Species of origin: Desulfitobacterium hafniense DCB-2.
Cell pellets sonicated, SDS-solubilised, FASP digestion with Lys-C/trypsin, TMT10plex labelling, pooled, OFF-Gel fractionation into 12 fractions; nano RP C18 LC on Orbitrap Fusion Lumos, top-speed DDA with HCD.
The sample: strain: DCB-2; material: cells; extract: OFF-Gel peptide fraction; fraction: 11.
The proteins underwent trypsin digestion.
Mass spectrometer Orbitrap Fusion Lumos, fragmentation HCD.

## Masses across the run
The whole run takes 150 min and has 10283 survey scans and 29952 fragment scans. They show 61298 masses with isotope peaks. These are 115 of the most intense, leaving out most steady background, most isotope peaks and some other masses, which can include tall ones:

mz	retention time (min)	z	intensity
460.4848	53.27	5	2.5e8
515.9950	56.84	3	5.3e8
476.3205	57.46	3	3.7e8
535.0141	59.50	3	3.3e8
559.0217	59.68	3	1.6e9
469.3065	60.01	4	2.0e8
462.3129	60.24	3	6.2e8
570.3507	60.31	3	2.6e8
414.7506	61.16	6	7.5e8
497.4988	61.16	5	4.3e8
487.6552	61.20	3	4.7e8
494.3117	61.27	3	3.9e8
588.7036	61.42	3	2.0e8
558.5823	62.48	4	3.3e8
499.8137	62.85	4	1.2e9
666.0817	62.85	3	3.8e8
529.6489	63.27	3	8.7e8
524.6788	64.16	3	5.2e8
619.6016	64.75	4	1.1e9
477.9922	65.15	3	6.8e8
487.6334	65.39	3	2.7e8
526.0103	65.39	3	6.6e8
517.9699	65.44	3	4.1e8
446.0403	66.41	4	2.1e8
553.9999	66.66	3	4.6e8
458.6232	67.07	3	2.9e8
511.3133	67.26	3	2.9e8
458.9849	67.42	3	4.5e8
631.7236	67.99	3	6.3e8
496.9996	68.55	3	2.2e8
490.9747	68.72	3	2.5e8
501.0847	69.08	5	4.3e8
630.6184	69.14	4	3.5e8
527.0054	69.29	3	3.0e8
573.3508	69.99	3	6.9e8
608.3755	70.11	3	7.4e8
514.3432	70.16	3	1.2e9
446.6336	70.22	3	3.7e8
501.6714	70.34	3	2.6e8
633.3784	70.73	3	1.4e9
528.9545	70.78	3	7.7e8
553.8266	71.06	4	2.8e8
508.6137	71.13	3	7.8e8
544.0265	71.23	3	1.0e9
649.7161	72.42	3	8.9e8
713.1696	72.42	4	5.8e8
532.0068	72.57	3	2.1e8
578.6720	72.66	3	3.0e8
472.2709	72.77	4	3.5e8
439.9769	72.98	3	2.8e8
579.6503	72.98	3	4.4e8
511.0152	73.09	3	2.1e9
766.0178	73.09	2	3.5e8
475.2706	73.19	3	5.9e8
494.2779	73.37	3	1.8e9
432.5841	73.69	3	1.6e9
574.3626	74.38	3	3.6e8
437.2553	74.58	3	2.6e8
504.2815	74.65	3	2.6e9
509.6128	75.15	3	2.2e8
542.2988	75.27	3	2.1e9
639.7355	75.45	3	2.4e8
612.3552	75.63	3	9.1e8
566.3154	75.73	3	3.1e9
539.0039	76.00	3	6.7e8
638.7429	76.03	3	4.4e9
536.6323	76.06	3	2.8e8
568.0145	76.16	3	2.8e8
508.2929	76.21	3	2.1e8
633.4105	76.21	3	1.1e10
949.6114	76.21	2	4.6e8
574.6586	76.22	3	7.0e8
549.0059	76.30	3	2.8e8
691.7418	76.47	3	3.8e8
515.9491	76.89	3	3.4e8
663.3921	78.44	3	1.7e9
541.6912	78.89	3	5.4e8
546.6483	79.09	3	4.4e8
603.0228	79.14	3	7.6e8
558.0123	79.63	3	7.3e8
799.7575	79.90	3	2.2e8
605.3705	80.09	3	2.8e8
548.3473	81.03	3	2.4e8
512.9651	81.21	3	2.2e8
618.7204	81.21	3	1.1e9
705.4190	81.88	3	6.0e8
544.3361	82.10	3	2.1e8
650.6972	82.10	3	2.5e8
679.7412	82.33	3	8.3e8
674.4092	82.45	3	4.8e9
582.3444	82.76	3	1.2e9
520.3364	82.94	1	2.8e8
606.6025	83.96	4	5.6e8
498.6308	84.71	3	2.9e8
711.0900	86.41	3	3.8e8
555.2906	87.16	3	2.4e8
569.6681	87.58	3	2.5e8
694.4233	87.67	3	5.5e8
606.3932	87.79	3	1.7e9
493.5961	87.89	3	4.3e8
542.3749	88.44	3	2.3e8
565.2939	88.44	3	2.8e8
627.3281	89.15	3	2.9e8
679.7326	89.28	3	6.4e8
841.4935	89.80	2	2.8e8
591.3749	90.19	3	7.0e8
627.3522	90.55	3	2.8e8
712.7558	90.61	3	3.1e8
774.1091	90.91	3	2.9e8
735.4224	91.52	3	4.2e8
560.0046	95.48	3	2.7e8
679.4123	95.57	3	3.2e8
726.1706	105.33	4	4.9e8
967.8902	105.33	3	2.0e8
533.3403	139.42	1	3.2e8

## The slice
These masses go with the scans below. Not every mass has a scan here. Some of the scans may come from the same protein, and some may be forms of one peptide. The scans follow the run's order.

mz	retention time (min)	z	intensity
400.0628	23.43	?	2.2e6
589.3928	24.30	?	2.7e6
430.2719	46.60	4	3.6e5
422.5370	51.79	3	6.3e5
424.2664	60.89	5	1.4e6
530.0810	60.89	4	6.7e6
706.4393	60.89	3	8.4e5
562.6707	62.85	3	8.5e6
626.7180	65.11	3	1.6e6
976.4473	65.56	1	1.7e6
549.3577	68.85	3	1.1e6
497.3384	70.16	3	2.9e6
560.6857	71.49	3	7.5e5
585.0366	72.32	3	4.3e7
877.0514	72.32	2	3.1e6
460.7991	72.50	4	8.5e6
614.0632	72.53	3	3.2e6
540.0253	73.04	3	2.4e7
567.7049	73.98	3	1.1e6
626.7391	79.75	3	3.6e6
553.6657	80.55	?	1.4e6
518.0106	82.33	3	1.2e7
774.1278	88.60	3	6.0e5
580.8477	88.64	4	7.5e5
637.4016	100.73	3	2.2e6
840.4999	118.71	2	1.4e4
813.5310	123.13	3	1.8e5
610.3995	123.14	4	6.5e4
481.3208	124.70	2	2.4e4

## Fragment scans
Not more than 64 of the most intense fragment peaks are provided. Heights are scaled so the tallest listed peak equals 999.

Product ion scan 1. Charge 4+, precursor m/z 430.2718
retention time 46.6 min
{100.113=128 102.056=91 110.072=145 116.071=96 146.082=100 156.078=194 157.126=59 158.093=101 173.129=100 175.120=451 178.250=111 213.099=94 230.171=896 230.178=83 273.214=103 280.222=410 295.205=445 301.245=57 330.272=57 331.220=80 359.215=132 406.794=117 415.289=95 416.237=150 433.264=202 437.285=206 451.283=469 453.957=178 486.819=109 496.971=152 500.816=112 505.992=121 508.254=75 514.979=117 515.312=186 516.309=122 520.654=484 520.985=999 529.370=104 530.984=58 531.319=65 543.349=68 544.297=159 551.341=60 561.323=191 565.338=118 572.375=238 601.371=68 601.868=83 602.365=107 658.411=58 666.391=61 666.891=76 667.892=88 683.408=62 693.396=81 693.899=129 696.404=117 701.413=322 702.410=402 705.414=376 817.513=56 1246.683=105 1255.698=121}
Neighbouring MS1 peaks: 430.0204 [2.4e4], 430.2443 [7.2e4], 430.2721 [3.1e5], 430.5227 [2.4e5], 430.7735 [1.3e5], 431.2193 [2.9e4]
Candidate sequences:
#1 [TMT6plex]-EGQK[TMT6plex]VEGK[TMT6plex]R: secure
Source protein: Glycine betaine methyltransferase (mtgB, Q24SP7)
Peak annotations: tag ion 230.171, b(4)²⁺ 451.283, y(1) 175.120, y(3)²⁺ 295.205, y(4)-NH3 701.413, y(3)-NH3 572.375, y(8)³⁺ 453.957, b(3) 544.297, b(2) 416.237, b(1) 359.215, b(6)²⁺ 565.338, b(5)²⁺ 500.816, y(1)-NH3 158.093, imm(E) 102.056, a(1) 331.220, internal GQK[TMT6plex] 543.349, y(5) 817.513

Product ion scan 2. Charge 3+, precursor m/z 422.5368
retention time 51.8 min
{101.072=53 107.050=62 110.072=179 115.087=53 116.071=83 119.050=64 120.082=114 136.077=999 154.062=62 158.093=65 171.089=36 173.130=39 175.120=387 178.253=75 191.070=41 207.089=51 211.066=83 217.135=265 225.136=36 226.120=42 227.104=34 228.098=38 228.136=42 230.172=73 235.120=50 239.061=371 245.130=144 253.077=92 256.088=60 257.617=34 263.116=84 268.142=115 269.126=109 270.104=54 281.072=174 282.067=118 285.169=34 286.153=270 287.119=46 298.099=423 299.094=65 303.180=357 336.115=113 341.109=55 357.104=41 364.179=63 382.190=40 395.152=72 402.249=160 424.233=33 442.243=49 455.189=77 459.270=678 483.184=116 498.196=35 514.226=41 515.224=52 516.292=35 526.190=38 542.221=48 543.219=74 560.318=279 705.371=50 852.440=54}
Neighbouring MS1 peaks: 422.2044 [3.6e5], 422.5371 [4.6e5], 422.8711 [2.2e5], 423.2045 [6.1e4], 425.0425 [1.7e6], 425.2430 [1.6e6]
Candidate sequences: not identified

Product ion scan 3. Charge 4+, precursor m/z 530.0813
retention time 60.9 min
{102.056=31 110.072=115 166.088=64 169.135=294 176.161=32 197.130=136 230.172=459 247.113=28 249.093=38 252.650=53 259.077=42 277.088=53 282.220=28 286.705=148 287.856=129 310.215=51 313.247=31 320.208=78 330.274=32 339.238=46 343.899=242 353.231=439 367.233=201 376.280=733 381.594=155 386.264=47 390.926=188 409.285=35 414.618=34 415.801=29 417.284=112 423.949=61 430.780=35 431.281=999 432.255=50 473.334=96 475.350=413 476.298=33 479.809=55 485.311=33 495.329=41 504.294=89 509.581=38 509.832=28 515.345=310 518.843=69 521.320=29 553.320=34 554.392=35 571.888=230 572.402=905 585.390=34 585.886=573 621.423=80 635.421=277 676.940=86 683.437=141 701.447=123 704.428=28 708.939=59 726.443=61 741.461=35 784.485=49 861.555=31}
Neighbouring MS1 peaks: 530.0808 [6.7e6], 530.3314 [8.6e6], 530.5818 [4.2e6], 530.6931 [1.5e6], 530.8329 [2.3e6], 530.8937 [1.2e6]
Candidate sequences:
#1 [TMT6plex]-HHK[TMT6plex]PVIVM[Oxidation]EPVK[TMT6plex]: secure
Source protein: Aldo/keto reductase (Dhaf_2587, B8FVA5)
Peak annotations: b(3)²⁺ 431.281, y(3) 572.402, y(1) 376.280, b(6)²⁺ 585.886, tag ion 230.172, b(5)³⁺ 353.231, y(2) 475.350, internal PV-CO 169.135, b(7)²⁺ 635.421, b(1) 367.233, b(6)³⁺ 390.926, y(3)²⁺ 286.705, y(4)-H2O 683.437, internal PV 197.130, b(3)³⁺ 287.856, y(4) 701.447, imm(H) 110.072, b(2) 504.294, b(4)³⁺ 320.208, b(7)³⁺ 423.949, b(8)²⁺ 708.939, b(4)²⁺ 479.809, internal M[Oxidation]E 277.088, b(2)²⁺ 252.650, internal PVI 310.215, y(5)-CH4SO 784.485, a(1) 339.238, internal M[Oxidation]E-H2O 259.077, internal HK[TMT6plex] 495.329, internal M[Oxidation]E-CO 249.093, internal PVIV 409.285, y(3)-H2O 554.392, a(2) 476.298, imm(E) 102.056, b(3) 861.555, internal VM[Oxidation] 247.113

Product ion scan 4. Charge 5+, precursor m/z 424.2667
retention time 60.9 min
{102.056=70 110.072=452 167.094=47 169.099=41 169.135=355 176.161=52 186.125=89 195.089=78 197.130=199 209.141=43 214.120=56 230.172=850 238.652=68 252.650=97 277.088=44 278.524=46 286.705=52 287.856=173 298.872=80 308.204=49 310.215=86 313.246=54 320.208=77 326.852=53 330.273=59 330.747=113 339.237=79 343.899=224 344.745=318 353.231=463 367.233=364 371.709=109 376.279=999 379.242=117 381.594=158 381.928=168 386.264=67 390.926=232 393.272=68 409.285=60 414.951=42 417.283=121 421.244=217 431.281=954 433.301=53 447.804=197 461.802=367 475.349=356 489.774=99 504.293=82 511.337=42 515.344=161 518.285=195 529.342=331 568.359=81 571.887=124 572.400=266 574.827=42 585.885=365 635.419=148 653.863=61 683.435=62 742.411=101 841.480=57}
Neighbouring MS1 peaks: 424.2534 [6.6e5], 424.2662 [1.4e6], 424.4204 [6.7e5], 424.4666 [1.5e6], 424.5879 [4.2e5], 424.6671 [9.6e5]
Same neutral mass as scan 3, in a different charge state and at about the same time. Recurring here: that scan's b(5)³⁺, b(6)²⁺, b(6)³⁺, b(7)²⁺, y(1), y(2), y(3) and y(3)²⁺.
Candidate sequences:
#1 [TMT6plex]-HHK[TMT6plex]PVIVM[Oxidation]EPVK[TMT6plex]: secure
Source protein: Aldo/keto reductase (Dhaf_2587, B8FVA5)
Peak annotations: y(1) 376.279, b(3)²⁺ 431.281, tag ion 230.172, b(5)³⁺ 353.231, imm(H) 110.072, b(6)²⁺ 585.885, b(1) 367.233, y(2) 475.349, internal PV-CO 169.135, b(5)²⁺ 529.342, y(3) 572.400, b(6)³⁺ 390.926, internal PV 197.130, b(3)³⁺ 287.856, b(7)²⁺ 635.419, b(2)²⁺ 252.650, internal PVI 310.215, b(2) 504.293, a(1) 339.237, b(4)³⁺ 320.208, imm(E) 102.056, y(4)-H2O 683.435, internal PVIV 409.285, y(3)²⁺ 286.705, internal M[Oxidation]E 277.088

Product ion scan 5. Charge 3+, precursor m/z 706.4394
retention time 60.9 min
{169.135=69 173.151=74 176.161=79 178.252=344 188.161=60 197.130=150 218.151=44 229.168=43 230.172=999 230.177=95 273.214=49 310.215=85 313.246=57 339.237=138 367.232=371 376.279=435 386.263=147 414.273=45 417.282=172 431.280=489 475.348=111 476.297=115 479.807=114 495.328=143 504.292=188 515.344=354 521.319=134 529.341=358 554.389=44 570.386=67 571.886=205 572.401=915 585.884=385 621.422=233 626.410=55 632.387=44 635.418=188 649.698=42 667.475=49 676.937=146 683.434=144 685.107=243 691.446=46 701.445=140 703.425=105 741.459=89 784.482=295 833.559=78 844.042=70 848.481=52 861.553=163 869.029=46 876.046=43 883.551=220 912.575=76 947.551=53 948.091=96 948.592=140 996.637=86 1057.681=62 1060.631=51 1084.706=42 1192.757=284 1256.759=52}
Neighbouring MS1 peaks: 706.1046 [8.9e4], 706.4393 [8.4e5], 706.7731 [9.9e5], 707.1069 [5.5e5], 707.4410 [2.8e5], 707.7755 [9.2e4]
The same neutral mass as scan 3, at another charge and at about the same time. Recurring here: scan 3's b(3)²⁺, b(4)²⁺, b(6)²⁺, b(7)²⁺, y(1), y(2), y(3) and y(4).
Candidate sequences:
#1 [TMT6plex]-HHK[TMT6plex]PVIVM[Oxidation]EPVK[TMT6plex]: secure
Source protein: Aldo/keto reductase (Dhaf_2587, B8FVA5)
Peak annotations: tag ion 230.172, y(3) 572.401, b(3)²⁺ 431.280, y(1) 376.279, b(6)²⁺ 585.884, b(1) 367.232, b(5)²⁺ 529.341, y(5)-CH4SO 784.482, y(9)-CH4SO 1192.757, p-CH4SO³⁺ 685.107, y(6)-CH4SO 883.551, b(7)²⁺ 635.418, b(2) 504.292, b(3) 861.553, internal PV 197.130, y(4)-H2O 683.434, internal HK[TMT6plex] 495.328, y(4) 701.445, a(1) 339.237, a(2) 476.297, b(4)²⁺ 479.807, y(2) 475.348, y(7)-CH4SO 996.637, internal PVI 310.215, a(3) 833.559, y(11)-CH4SO²⁺ 844.042, internal PV-CO 169.135, b(5) 1057.681, b(7)-H2O²⁺ 626.410, y(6) 947.551, y(9) 1256.759, y(5) 848.481, y(7) 1060.631, internal K[TMT6plex]PVI 667.475, internal HK[TMT6plex]PV 691.446, y(3)-H2O 554.389, y(11)²⁺ 876.046

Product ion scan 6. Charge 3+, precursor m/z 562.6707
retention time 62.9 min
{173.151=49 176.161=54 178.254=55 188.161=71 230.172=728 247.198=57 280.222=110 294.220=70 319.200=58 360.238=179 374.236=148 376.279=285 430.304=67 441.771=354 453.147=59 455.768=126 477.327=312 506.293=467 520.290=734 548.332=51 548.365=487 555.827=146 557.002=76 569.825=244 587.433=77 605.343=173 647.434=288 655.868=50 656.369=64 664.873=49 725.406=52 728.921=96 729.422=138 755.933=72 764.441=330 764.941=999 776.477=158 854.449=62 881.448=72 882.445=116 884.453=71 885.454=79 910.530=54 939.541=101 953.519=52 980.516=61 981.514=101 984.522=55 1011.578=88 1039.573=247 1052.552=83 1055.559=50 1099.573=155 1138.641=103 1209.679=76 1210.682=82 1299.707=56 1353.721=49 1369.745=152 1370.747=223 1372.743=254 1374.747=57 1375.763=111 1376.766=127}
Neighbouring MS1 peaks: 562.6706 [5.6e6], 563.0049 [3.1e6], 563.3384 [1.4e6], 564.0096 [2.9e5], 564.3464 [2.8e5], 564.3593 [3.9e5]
Candidate sequences:
#1 [TMT6plex]-K[TMT6plex]C[Carbamidomethyl]YEVATK[TMT6plex]: secure
Source protein: Aldo/keto reductase (Dhaf_2587, B8FVA5)
Peak annotations: b(4)²⁺ 520.290, tag ion 230.172, y(3) 548.365, y(2) 477.327, y(4) 647.434, y(1) 376.279, b(4) 1039.573, b(5)²⁺ 569.825, b(6)²⁺ 605.343, y(5) 776.477, y(7) 1099.573, b(2)²⁺ 374.236, b(3)²⁺ 455.768, b(5) 1138.641, y(6) 939.541, a(4) 1011.578, b(6)+i 1210.682, b(1) 587.433, b(6) 1209.679, b(1)²⁺ 294.220, b(7)²⁺+i 656.369, internal C[Carbamidomethyl]YE 453.147, b(3) 910.530, b(7)²⁺ 655.868

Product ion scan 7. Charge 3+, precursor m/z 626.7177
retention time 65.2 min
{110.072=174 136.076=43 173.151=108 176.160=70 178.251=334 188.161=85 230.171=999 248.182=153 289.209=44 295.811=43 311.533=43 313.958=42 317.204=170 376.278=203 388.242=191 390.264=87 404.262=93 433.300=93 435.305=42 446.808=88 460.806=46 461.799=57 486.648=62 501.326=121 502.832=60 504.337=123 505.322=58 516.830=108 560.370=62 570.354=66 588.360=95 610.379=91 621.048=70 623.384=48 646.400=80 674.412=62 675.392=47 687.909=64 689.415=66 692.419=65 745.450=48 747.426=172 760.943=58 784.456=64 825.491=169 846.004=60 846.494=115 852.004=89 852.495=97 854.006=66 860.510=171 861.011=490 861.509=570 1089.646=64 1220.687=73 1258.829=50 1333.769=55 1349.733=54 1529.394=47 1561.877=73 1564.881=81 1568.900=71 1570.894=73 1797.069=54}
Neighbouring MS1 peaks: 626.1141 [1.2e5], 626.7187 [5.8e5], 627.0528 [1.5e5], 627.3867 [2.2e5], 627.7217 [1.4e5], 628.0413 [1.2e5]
Candidate sequences:
#1 [TMT6plex]-SALSSK[TMT6plex]VNEQK[TMT6plex]: secure
Source protein: Large ribosomal subunit protein uL4 (rplD, B8G1W7)
Peak annotations: tag ion 230.171, y(1) 376.278, b(2) 388.242, y(4) 747.426, b(1) 317.204, y(2) 504.337, b(3) 501.326, y(5) 846.494, b(6)²⁺ 516.830, b(4) 588.360, p-NH3³⁺ 621.048, b(4)-H2O 570.354, y(8)²⁺ 689.415, b(9)²⁺ 687.909, b(8)²⁺ 623.384, b(5) 675.392, a(1) 289.209

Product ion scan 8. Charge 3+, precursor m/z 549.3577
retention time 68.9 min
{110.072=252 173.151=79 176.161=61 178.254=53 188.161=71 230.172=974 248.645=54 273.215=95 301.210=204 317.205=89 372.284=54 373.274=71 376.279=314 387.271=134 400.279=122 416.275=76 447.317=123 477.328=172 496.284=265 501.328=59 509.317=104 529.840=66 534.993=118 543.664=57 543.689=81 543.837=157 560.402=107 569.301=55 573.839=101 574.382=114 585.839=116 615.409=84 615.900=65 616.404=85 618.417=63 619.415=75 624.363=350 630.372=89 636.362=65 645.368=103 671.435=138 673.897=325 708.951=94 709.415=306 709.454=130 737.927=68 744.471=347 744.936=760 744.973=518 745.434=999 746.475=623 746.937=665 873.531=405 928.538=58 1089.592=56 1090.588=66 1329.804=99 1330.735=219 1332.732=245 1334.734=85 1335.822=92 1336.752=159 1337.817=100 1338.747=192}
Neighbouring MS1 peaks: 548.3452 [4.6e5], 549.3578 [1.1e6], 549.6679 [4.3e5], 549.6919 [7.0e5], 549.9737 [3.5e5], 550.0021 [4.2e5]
Candidate sequences:
#1 [TMT6plex]-SVK[TMT6plex]PSELAK[TMT6plex]: probable
Source protein: Transcriptional regulator, LysR family (Dhaf_0858, B8FX35)
Peak annotations: tag ion 230.172, y(6) 873.531, y(1) 376.279, b(6)²⁺ 543.837, y(4)-H2O 671.435, b(3)²⁺ 387.271, y(2) 447.317, y(3) 560.402, b(1) 317.205, y(7)²⁺+i 616.404, b(2) 416.275, y(7)²⁺ 615.900

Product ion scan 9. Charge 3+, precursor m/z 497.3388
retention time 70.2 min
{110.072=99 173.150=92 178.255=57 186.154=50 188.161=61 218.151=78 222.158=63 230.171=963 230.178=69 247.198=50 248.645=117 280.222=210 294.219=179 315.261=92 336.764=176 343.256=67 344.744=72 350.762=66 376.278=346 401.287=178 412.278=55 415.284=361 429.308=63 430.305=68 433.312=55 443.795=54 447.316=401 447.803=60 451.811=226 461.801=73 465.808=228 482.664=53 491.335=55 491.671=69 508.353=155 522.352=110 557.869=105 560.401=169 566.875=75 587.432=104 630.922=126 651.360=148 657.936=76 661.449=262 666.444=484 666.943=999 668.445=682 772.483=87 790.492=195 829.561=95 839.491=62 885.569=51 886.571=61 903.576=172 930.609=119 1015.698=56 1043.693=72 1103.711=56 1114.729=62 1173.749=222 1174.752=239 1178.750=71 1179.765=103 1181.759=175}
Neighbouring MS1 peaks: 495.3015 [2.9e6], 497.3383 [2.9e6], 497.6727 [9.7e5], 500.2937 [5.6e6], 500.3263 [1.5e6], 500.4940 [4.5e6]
Candidate sequences:
#1 [TMT6plex]-K[TMT6plex]IETIAK[TMT6plex]: secure
Source protein: site-specific DNA-methyltransferase (adenine-specific) (Dhaf_0632, B8FV52)
Peak annotations: tag ion 230.171, y(2) 447.316, b(3)²⁺ 415.284, y(1) 376.278, y(4) 661.449, b(4)²⁺ 465.808, y(5) 790.492, b(1)²⁺ 294.219, y(6) 903.576, y(3) 560.401, b(4) 930.609, b(5)²⁺ 522.352, b(6)²⁺ 557.869, b(1) 587.432, b(3) 829.561, y(5)-H2O 772.483, b(5) 1043.693, p-H2O³⁺+i 491.671, b(2)²⁺ 350.762, y(2)-H2O 429.308, b(6) 1114.729, a(5) 1015.698, p-H2O³⁺ 491.335, y(6)-H2O 885.569

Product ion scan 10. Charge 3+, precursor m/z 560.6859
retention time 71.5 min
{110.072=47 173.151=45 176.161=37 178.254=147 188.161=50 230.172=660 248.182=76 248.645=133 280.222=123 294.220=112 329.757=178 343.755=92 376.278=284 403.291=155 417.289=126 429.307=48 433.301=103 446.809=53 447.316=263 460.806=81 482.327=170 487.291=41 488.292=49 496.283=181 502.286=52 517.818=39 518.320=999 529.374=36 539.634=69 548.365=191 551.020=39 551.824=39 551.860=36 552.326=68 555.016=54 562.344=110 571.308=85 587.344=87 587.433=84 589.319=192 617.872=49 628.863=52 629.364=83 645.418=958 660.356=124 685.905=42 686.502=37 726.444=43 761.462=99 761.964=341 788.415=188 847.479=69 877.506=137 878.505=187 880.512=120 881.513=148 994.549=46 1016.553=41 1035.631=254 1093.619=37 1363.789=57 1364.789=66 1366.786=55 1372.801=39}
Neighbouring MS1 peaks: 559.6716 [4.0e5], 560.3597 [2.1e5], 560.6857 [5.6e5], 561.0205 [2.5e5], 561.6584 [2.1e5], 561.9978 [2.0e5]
Candidate sequences:
#1 [TMT6plex]-K[TMT6plex]VFSDPTAK[TMT6plex]: secure
Source protein: 4Fe-4S ferredoxin iron-sulfur binding domain protein (Dhaf_1976, B8FRA1)
Peak annotations: b(5)²⁺ 518.320, y(4) 645.418, tag ion 230.172, y(1) 376.278, y(2) 447.316, b(5) 1035.631, y(3) 548.365, b(3)²⁺ 417.289, b(1)²⁺ 294.220, b(2)²⁺ 343.755, b(1) 587.433, b(4)²⁺ 460.806, y(6) 847.479, p-NH3³⁺ 555.016, y(2)-H2O 429.307, y(7) 994.549, b(2) 686.502, y(8) 1093.619

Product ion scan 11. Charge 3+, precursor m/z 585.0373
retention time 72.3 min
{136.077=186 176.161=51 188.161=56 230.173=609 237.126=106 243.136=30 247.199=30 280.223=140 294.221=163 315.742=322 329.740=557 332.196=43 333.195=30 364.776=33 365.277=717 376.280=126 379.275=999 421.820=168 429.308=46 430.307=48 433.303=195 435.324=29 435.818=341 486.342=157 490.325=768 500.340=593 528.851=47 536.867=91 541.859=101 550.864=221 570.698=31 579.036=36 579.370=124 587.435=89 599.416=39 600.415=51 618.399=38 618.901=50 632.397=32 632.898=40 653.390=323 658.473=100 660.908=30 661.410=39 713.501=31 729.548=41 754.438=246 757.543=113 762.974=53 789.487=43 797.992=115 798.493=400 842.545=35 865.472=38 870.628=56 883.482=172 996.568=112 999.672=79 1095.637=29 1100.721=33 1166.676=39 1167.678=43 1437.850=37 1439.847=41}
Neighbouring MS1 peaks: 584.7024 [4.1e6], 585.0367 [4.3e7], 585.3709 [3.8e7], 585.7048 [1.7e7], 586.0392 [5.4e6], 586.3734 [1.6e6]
Candidate sequences:
#1 [TMT6plex]-K[TMT6plex]AVIETYGGK[TMT6plex]: secure
Source protein: tryptophan synthase (Dhaf_0861, B8FX38)
Peak annotations: b(3)²⁺ 379.275, y(3) 490.325, tag ion 230.173, b(5)²⁺ 500.340, b(2)²⁺ 329.740, b(4)²⁺ 435.818, y(4) 653.390, y(5) 754.438, b(6)²⁺ 550.864, y(2) 433.303, imm(Y) 136.077, y(6) 883.482, b(1)²⁺ 294.221, y(1) 376.280, b(3) 757.543, y(7) 996.568, b(6)-H2O²⁺ 541.859, b(2) 658.473, b(1) 587.435, b(5) 999.672, b(4) 870.628, y(9)+i 1167.678, a(3) 729.548, b(7)²⁺+i 632.898, b(8)²⁺+i 661.410, y(9) 1166.676, y(6)-H2O 865.472, p-H2O³⁺ 579.036, b(6) 1100.721, b(7)²⁺ 632.397, b(8)²⁺ 660.908, internal IE 243.136, y(8) 1095.637

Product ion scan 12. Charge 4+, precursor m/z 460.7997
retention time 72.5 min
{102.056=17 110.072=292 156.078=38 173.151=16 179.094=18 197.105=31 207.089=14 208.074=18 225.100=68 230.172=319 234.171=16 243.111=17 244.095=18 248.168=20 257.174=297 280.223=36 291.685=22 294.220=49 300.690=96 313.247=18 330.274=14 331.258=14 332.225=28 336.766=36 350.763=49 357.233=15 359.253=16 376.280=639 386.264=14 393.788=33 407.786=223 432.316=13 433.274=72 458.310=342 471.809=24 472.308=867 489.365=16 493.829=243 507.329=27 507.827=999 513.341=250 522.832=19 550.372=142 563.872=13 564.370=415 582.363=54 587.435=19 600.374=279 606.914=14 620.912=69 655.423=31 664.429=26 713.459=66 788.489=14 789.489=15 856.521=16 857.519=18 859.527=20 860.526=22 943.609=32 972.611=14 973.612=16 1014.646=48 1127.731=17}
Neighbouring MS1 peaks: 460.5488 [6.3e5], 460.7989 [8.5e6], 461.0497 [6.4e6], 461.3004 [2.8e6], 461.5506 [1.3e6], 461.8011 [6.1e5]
Candidate sequences:
#1 [TMT6plex]-K[TMT6plex]INEALLSHK[TMT6plex]: secure
Source protein: Probable glycine dehydrogenase (decarboxylating) subunit 1 (gcvPA, B8FT31)
Peak annotations: b(5)²⁺ 507.827, b(4)²⁺ 472.308, y(1) 376.280, b(6)²⁺ 564.370, tag ion 230.172, y(2)²⁺ 257.174, imm(H) 110.072, y(3) 600.374, y(2) 513.341, b(3)²⁺ 407.786, y(3)²⁺ 300.690, b(7)²⁺ 620.912, internal SH 225.100, y(4) 713.459, y(3)-H2O 582.363, b(1)²⁺ 294.220, b(2)²⁺ 350.763, b(5) 1014.646, b(4) 943.609, internal SH-CO 197.105, b(8)-H2O²⁺ 655.423, b(8)²⁺ 664.429, y(3)-H2O²⁺ 291.685, b(1) 587.435, internal NE 244.095, imm(E) 102.056, b(6) 1127.731, y(1)-NH3 359.253, y(4)²⁺ 357.233, internal SH-H2O 207.089

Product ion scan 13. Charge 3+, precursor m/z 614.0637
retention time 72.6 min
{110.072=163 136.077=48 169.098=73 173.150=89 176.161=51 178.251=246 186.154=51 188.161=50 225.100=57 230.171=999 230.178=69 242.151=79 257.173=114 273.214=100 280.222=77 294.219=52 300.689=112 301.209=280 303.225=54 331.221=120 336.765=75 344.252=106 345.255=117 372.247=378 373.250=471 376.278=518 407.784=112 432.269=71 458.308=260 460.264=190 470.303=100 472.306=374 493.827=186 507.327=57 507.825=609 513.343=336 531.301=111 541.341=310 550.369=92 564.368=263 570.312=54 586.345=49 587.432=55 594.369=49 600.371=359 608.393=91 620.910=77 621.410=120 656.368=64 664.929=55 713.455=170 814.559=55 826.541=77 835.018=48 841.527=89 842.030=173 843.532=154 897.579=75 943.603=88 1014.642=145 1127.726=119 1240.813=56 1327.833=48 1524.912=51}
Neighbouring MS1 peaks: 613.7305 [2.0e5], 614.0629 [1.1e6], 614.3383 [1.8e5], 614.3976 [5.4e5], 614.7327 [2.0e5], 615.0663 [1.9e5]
Same neutral mass as scan 12, in a different charge state and at about the same time. Shared peaks include that scan's b(6)²⁺, b(7)²⁺, y(1), y(2), y(2)²⁺, y(3), y(3)²⁺ and y(4).
Candidate sequences:
#1 [TMT6plex]-K[TMT6plex]INEALLSHK[TMT6plex]: secure
Source protein: Probable glycine dehydrogenase (decarboxylating) subunit 1 (gcvPA, B8FT31)
Peak annotations: tag ion 230.171, b(5)²⁺ 507.825, y(1) 376.278, b(4)²⁺ 472.306, y(3) 600.371, y(2) 513.343, b(6)²⁺ 564.368, y(4) 713.455, imm(H) 110.072, b(5) 1014.642, b(6) 1127.726, y(2)²⁺ 257.173, b(3)²⁺ 407.784, y(3)²⁺ 300.689, p-NH3³⁺ 608.393, b(4) 943.603, y(5) 826.541, b(7)²⁺ 620.910, y(6) 897.579, internal SH 225.100, b(7) 1240.813, b(1) 587.432, b(3) 814.559, b(1)²⁺ 294.219, b(8) 1327.833

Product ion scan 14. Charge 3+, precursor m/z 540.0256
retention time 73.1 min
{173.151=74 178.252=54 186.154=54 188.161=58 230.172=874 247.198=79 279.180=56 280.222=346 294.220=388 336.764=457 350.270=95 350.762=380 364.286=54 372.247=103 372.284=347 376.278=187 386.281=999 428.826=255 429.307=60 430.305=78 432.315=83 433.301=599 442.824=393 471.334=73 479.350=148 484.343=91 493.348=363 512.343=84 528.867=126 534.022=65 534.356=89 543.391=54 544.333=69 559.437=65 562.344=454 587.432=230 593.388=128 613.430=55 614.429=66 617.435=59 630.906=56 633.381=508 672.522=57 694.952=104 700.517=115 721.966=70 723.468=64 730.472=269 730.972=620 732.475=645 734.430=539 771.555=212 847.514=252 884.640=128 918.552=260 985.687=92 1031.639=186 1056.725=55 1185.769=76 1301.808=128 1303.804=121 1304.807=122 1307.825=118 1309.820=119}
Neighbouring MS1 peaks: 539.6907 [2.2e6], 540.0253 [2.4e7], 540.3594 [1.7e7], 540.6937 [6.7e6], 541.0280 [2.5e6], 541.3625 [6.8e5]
Candidate sequences:
#1 [TMT6plex]-K[TMT6plex]IALTAEGK[TMT6plex]: secure
Source protein: Transcriptional regulator, LysR family (Dhaf_0620, B8FV40)
Peak annotations: b(3)²⁺ 386.281, tag ion 230.172, y(2) 433.301, y(5) 734.430, y(4) 633.381, y(3) 562.344, b(4)²⁺ 442.824, b(1)²⁺ 294.220, b(2)²⁺ 350.762, b(5)²⁺ 493.348, y(7) 918.552, y(6) 847.514, b(1) 587.432, b(3) 771.555, y(1) 376.278, y(8) 1031.639, b(7)²⁺ 593.388, b(4) 884.640, b(6)²⁺ 528.867, b(2) 700.517, b(5) 985.687, b(5)-H2O²⁺ 484.343, p-H2O³⁺+i 534.356, b(7) 1185.769, y(3)-H2O 544.333, a(1) 559.437, p-H2O³⁺ 534.022, a(2) 672.522, b(6) 1056.725

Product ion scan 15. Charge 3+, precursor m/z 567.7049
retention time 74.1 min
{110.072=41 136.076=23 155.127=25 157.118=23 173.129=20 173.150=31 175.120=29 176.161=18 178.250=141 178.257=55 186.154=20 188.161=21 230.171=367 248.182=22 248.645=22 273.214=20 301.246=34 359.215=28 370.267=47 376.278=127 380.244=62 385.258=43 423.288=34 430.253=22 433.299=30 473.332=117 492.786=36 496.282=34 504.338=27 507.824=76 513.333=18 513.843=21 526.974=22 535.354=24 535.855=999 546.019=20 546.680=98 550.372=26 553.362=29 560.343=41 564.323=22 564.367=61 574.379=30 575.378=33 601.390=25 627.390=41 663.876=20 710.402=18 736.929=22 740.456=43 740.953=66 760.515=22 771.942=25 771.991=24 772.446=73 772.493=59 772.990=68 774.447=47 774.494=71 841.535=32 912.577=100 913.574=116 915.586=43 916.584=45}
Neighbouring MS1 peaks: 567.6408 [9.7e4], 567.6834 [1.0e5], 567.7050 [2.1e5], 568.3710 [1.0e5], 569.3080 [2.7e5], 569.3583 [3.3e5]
Candidate sequences:
#1 [TMT6plex]-EALK[TMT6plex]NITPK[TMT6plex]: probable
Source protein: Bifunctional protein GlmU (glmU, B8FY55)
Peak annotations: tag ion 230.171, y(1) 376.278, y(2) 473.332, b(5)²⁺ 507.824, b(6)²⁺ 564.367, y(3) 574.379, b(1) 359.215, b(2) 430.253

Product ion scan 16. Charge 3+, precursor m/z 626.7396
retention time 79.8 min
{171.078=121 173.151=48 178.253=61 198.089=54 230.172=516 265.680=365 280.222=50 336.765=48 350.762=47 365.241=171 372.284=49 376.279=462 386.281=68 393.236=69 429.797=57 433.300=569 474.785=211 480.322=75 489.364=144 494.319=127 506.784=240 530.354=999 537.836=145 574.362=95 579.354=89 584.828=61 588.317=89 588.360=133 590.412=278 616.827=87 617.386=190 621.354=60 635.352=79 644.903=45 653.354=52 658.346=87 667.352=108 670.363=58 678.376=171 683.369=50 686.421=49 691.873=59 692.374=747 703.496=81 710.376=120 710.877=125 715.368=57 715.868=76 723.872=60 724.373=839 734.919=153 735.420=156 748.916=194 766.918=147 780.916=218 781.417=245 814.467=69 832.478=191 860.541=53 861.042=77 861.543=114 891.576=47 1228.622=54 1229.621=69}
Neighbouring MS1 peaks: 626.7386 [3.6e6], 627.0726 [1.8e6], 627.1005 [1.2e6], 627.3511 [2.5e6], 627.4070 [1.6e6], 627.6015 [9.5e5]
Candidate sequences:
#1 [TMT6plex]-K[TMT6plex]LASESTITLK[TMT6plex]: secure
Source protein: Transcriptional regulator, LysR family (Dhaf_4911, B8G0G9)
Peak annotations: tag ion 230.172, y(1) 376.279, y(3) 590.412, b(6)²⁺ 537.836, y(2) 489.364, b(7)²⁺ 588.360, b(5)²⁺ 494.319, b(7)-H2O²⁺ 579.354, y(4) 703.496, b(3)²⁺ 386.281, b(4)²⁺ 429.797, b(9)-H2O²⁺ 686.421, y(6) 891.576, b(2)²⁺ 350.762, b(8)²⁺ 644.903

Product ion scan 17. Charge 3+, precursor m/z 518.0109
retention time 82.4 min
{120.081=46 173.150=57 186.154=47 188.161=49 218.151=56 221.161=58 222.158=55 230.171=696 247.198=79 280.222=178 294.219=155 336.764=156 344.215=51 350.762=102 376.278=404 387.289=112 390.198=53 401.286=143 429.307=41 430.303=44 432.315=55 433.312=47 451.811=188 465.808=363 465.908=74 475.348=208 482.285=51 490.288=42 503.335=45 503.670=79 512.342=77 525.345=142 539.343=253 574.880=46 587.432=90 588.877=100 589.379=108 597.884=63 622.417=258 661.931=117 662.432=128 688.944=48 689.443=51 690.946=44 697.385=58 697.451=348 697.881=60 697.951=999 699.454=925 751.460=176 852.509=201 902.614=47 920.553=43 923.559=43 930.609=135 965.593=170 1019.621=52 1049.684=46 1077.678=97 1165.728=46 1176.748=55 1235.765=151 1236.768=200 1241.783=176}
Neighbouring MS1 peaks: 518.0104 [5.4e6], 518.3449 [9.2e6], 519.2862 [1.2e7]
Candidate sequences:
#1 [TMT6plex]-K[TMT6plex]LTEFVK[TMT6plex]: secure
Source protein: Transcriptional regulator, LysR family (Dhaf_0620, B8FV40)
Peak annotations: tag ion 230.171, y(1) 376.278, b(4)²⁺ 465.808, y(3) 622.417, b(5)²⁺ 539.343, y(2) 475.348, y(5) 852.509, y(4) 751.460, y(6) 965.593, b(1)²⁺ 294.219, b(3)²⁺ 401.286, b(4) 930.609, b(6)²⁺+i 589.379, b(2)²⁺ 350.762, b(6)²⁺ 588.877, b(5) 1077.678, b(1) 587.432, b(6) 1176.748, a(4) 902.614, a(5) 1049.684, imm(F) 120.081

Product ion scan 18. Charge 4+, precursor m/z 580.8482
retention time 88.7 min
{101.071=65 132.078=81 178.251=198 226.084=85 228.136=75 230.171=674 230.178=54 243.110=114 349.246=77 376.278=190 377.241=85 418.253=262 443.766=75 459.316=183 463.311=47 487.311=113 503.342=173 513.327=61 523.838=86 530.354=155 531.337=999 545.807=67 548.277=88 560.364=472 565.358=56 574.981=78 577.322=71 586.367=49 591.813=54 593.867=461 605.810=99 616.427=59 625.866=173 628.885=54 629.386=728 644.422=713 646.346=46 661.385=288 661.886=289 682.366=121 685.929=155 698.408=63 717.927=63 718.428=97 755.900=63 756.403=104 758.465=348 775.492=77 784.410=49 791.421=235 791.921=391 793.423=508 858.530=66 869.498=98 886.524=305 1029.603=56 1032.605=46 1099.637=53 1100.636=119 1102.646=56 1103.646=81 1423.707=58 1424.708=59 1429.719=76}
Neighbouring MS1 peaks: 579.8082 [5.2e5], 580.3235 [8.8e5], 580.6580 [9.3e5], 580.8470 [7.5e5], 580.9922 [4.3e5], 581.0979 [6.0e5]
Candidate sequences:
#1 [TMT6plex]-STLLNQLAGM[Oxidation]EK[TMT6plex]PSK[TMT6plex]: secure
Source protein: ABC transporter related (Dhaf_0492, B8FU10)
Peak annotations: b(3) 531.337, y(8)-CH4SO²⁺ 629.386, b(4) 644.422, tag ion 230.171, y(3) 560.364, y(7)-CH4SO²⁺ 593.867, b(5) 758.465, b(6) 886.524, y(8)²⁺+i 661.886, y(8)²⁺ 661.385, b(2) 418.253, y(1) 376.278, y(4)²⁺ 459.316, y(7)²⁺ 625.866, a(3) 503.342, y(9)-CH4SO²⁺ 685.929, internal NQ 243.110, internal EK[TMT6plex] 487.311, b(6)-NH3 869.498, y(9)²⁺+i 718.428, y(5)²⁺ 523.838, internal LN 228.136, a(6) 858.530, imm(Q) 101.071, y(9)²⁺ 717.927, b(3)-H2O 513.327, a(4) 616.427, y(2) 463.311

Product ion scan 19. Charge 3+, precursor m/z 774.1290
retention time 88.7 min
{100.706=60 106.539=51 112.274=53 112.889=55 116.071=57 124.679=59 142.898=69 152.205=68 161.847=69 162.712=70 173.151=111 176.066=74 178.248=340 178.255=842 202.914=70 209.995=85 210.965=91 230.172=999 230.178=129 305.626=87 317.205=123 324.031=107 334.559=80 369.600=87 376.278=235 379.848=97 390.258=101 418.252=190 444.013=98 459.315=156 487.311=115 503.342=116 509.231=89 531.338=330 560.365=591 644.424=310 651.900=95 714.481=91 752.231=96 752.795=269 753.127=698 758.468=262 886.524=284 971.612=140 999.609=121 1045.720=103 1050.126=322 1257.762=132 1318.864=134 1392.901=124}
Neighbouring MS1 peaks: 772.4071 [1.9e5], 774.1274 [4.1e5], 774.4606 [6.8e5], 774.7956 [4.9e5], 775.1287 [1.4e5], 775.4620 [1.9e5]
The same neutral mass as scan 18, at another charge and at about the same time. Recurring here: that scan's b(2), b(3), b(4), b(5), b(6), y(1), y(3) and y(4)²⁺.
Candidate sequences:
#1 [TMT6plex]-STLLNQLAGM[Oxidation]EK[TMT6plex]PSK[TMT6plex]: secure
Source protein: ABC transporter related (Dhaf_0492, B8FU10)
Peak annotations: tag ion 230.172, p-CH4SO³⁺+i 753.127, y(3) 560.365, b(3) 531.338, b(4) 644.424, b(6) 886.524, p-CH4SO³⁺ 752.795, b(5) 758.468, y(1) 376.278, b(2) 418.252, y(4)²⁺ 459.315, a(7) 971.612, y(8)-CH4SO 1257.762, b(1) 317.205, b(7) 999.609, a(3) 503.342, a(2) 390.258

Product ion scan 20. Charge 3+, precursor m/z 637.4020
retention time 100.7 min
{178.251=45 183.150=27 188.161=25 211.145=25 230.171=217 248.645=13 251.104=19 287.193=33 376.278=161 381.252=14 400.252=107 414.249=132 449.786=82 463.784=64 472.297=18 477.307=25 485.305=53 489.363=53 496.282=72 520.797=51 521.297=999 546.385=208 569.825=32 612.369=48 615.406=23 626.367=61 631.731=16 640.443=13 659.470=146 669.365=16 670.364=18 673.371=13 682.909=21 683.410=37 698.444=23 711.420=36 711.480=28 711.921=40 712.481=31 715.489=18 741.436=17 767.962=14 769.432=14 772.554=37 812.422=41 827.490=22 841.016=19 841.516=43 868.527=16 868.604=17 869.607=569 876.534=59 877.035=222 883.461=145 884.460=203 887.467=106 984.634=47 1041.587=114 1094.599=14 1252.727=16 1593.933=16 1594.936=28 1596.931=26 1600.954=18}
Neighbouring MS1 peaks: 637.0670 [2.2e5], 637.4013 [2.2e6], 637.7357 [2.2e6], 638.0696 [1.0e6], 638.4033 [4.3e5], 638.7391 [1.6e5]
Candidate sequences:
#1 GGLLVMAVNPVSLGLLK[TMT6plex]: uncertain
#2 GGLLVMAVNPVSLLGLK[TMT6plex]: outside chance
The order of two neighbouring residues is in doubt.
Source protein: Probable glycine dehydrogenase (decarboxylating) subunit 1 (gcvPA, B8FT31), if the peptide is right
Peak annotations, taking the likeliest candidate: tag ion 230.171, y(1) 376.278, y(4) 659.470, y(2) 489.363, y(5) 772.554, b(8) 741.436

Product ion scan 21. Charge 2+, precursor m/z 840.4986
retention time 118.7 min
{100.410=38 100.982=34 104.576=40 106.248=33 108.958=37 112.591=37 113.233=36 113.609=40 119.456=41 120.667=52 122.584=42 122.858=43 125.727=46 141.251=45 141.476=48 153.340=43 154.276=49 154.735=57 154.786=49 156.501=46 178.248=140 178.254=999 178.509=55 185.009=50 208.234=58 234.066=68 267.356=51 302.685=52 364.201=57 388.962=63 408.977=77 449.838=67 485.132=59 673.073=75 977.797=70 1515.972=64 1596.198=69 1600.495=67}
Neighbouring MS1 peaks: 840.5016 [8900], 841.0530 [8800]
Candidate sequences: no reliable match

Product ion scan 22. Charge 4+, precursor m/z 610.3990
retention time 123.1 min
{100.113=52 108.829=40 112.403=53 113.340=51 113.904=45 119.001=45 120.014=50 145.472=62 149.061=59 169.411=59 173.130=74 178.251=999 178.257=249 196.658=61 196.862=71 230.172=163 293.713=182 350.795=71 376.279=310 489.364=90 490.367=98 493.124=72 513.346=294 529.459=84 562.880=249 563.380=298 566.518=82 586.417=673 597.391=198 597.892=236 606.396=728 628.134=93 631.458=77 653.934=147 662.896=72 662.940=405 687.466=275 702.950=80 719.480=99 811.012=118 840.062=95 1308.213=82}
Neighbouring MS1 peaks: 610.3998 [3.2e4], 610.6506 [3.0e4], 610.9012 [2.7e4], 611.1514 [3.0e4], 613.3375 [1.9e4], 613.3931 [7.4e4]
Candidate sequences:
#1 [TMT6plex]-EK[TMT6plex]PVLVSLINSLTPLK[TMT6plex]: secure
Source protein: Glycine betaine methyltransferase (mtgB, Q24SP7)
Peak annotations: b(7)²⁺ 606.396, y(3) 586.417, b(8)²⁺ 662.940, y(1) 376.279, b(6)²⁺+i 563.380, b(5)²⁺ 513.346, y(4) 687.466, b(6)²⁺ 562.880, b(7)-H2O²⁺+i 597.892, b(7)-H2O²⁺ 597.391, y(3)²⁺ 293.713, tag ion 230.172, b(8)-H2O²⁺ 653.934, b(11)-H2O²⁺ 811.012, b(9)²⁺ 719.480, y(2) 489.364

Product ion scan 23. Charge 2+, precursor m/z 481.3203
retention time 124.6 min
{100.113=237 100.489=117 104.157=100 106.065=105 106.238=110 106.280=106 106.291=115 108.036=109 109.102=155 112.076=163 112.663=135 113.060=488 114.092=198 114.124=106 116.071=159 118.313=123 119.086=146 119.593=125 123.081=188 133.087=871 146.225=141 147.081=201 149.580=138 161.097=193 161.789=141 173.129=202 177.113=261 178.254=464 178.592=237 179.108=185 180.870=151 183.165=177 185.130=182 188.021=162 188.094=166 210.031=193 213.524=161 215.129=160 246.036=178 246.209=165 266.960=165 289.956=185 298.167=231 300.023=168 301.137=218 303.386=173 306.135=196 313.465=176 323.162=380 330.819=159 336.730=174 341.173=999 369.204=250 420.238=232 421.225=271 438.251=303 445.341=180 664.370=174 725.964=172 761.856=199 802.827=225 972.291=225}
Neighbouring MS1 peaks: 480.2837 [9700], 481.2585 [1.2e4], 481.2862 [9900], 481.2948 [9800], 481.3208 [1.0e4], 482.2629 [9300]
Candidate sequences: no reliable match

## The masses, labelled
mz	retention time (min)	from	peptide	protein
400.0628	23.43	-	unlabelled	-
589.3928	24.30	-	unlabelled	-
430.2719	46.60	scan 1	[TMT6plex]-EGQK[TMT6plex]VEGK[TMT6plex]R	mtgB
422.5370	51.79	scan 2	unlabelled	-
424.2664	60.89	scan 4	[TMT6plex]-HHK[TMT6plex]PVIVM[Oxidation]EPVK[TMT6plex]	Aldo/keto reductase (B8FVA5)
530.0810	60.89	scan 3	[TMT6plex]-HHK[TMT6plex]PVIVM[Oxidation]EPVK[TMT6plex]	Aldo/keto reductase (B8FVA5)
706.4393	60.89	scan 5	[TMT6plex]-HHK[TMT6plex]PVIVM[Oxidation]EPVK[TMT6plex]	Aldo/keto reductase (B8FVA5)
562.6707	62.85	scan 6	[TMT6plex]-K[TMT6plex]C[Carbamidomethyl]YEVATK[TMT6plex]	Aldo/keto reductase (B8FVA5)
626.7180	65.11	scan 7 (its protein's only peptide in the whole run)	[TMT6plex]-SALSSK[TMT6plex]VNEQK[TMT6plex]	rplD (rests on one peptide)
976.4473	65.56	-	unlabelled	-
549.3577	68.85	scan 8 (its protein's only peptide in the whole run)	[TMT6plex]-SVK[TMT6plex]PSELAK[TMT6plex]	Transcriptional regulator, LysR family (B8FX35) (rests on one peptide)
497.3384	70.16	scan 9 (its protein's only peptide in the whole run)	[TMT6plex]-K[TMT6plex]IETIAK[TMT6plex]	site-specific DNA-methyltransferase (adenine-specific) (B8FV52) (rests on one peptide)
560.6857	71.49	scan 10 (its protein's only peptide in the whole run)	[TMT6plex]-K[TMT6plex]VFSDPTAK[TMT6plex]	4Fe-4S ferredoxin iron-sulfur binding domain protein (B8FRA1) (rests on one peptide)
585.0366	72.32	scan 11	[TMT6plex]-K[TMT6plex]AVIETYGGK[TMT6plex]	tryptophan synthase (B8FX38)
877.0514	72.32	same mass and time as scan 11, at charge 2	[TMT6plex]-K[TMT6plex]AVIETYGGK[TMT6plex]	tryptophan synthase (B8FX38)
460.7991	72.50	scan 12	[TMT6plex]-K[TMT6plex]INEALLSHK[TMT6plex]	gcvPA
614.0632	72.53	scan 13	[TMT6plex]-K[TMT6plex]INEALLSHK[TMT6plex]	gcvPA
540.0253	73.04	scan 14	[TMT6plex]-K[TMT6plex]IALTAEGK[TMT6plex]	Transcriptional regulator, LysR family (B8FV40)
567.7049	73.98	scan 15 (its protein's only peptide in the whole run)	[TMT6plex]-EALK[TMT6plex]NITPK[TMT6plex]	glmU (rests on one peptide)
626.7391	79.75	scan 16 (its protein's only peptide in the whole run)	[TMT6plex]-K[TMT6plex]LASESTITLK[TMT6plex]	Transcriptional regulator, LysR family (B8G0G9) (rests on one peptide)
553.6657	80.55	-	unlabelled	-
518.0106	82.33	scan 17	[TMT6plex]-K[TMT6plex]LTEFVK[TMT6plex]	Transcriptional regulator, LysR family (B8FV40)
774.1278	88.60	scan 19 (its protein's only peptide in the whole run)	[TMT6plex]-STLLNQLAGM[Oxidation]EK[TMT6plex]PSK[TMT6plex]	ABC transporter related (B8FU10) (rests on one peptide)
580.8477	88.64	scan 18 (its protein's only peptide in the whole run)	[TMT6plex]-STLLNQLAGM[Oxidation]EK[TMT6plex]PSK[TMT6plex]	ABC transporter related (B8FU10) (rests on one peptide)
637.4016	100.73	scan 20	GGLLVMAVNPVSLGLLK[TMT6plex] (uncertain)	gcvPA, if the peptide is right
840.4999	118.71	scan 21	unlabelled	-
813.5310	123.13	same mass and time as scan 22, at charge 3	[TMT6plex]-EK[TMT6plex]PVLVSLINSLTPLK[TMT6plex]	mtgB
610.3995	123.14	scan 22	[TMT6plex]-EK[TMT6plex]PVLVSLINSLTPLK[TMT6plex]	mtgB
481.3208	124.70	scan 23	unlabelled	-

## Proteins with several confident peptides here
- Scans 1 and 22: 2 peptides of Glycine betaine methyltransferase (mtgB, Q24SP7). These scans cover residues 46-54 and 193-208 of its 479 residues.
- Scans 3, 4, 5 and 6: 2 peptides of Aldo/keto reductase (Dhaf_2587, B8FVA5). These scans cover residues 182-201 of its 368 residues.
- Scans 14 and 17: 2 peptides of Transcriptional regulator, LysR family (Dhaf_0620, B8FV40). These scans cover residues 54-62 and 109-115 of its 301 residues.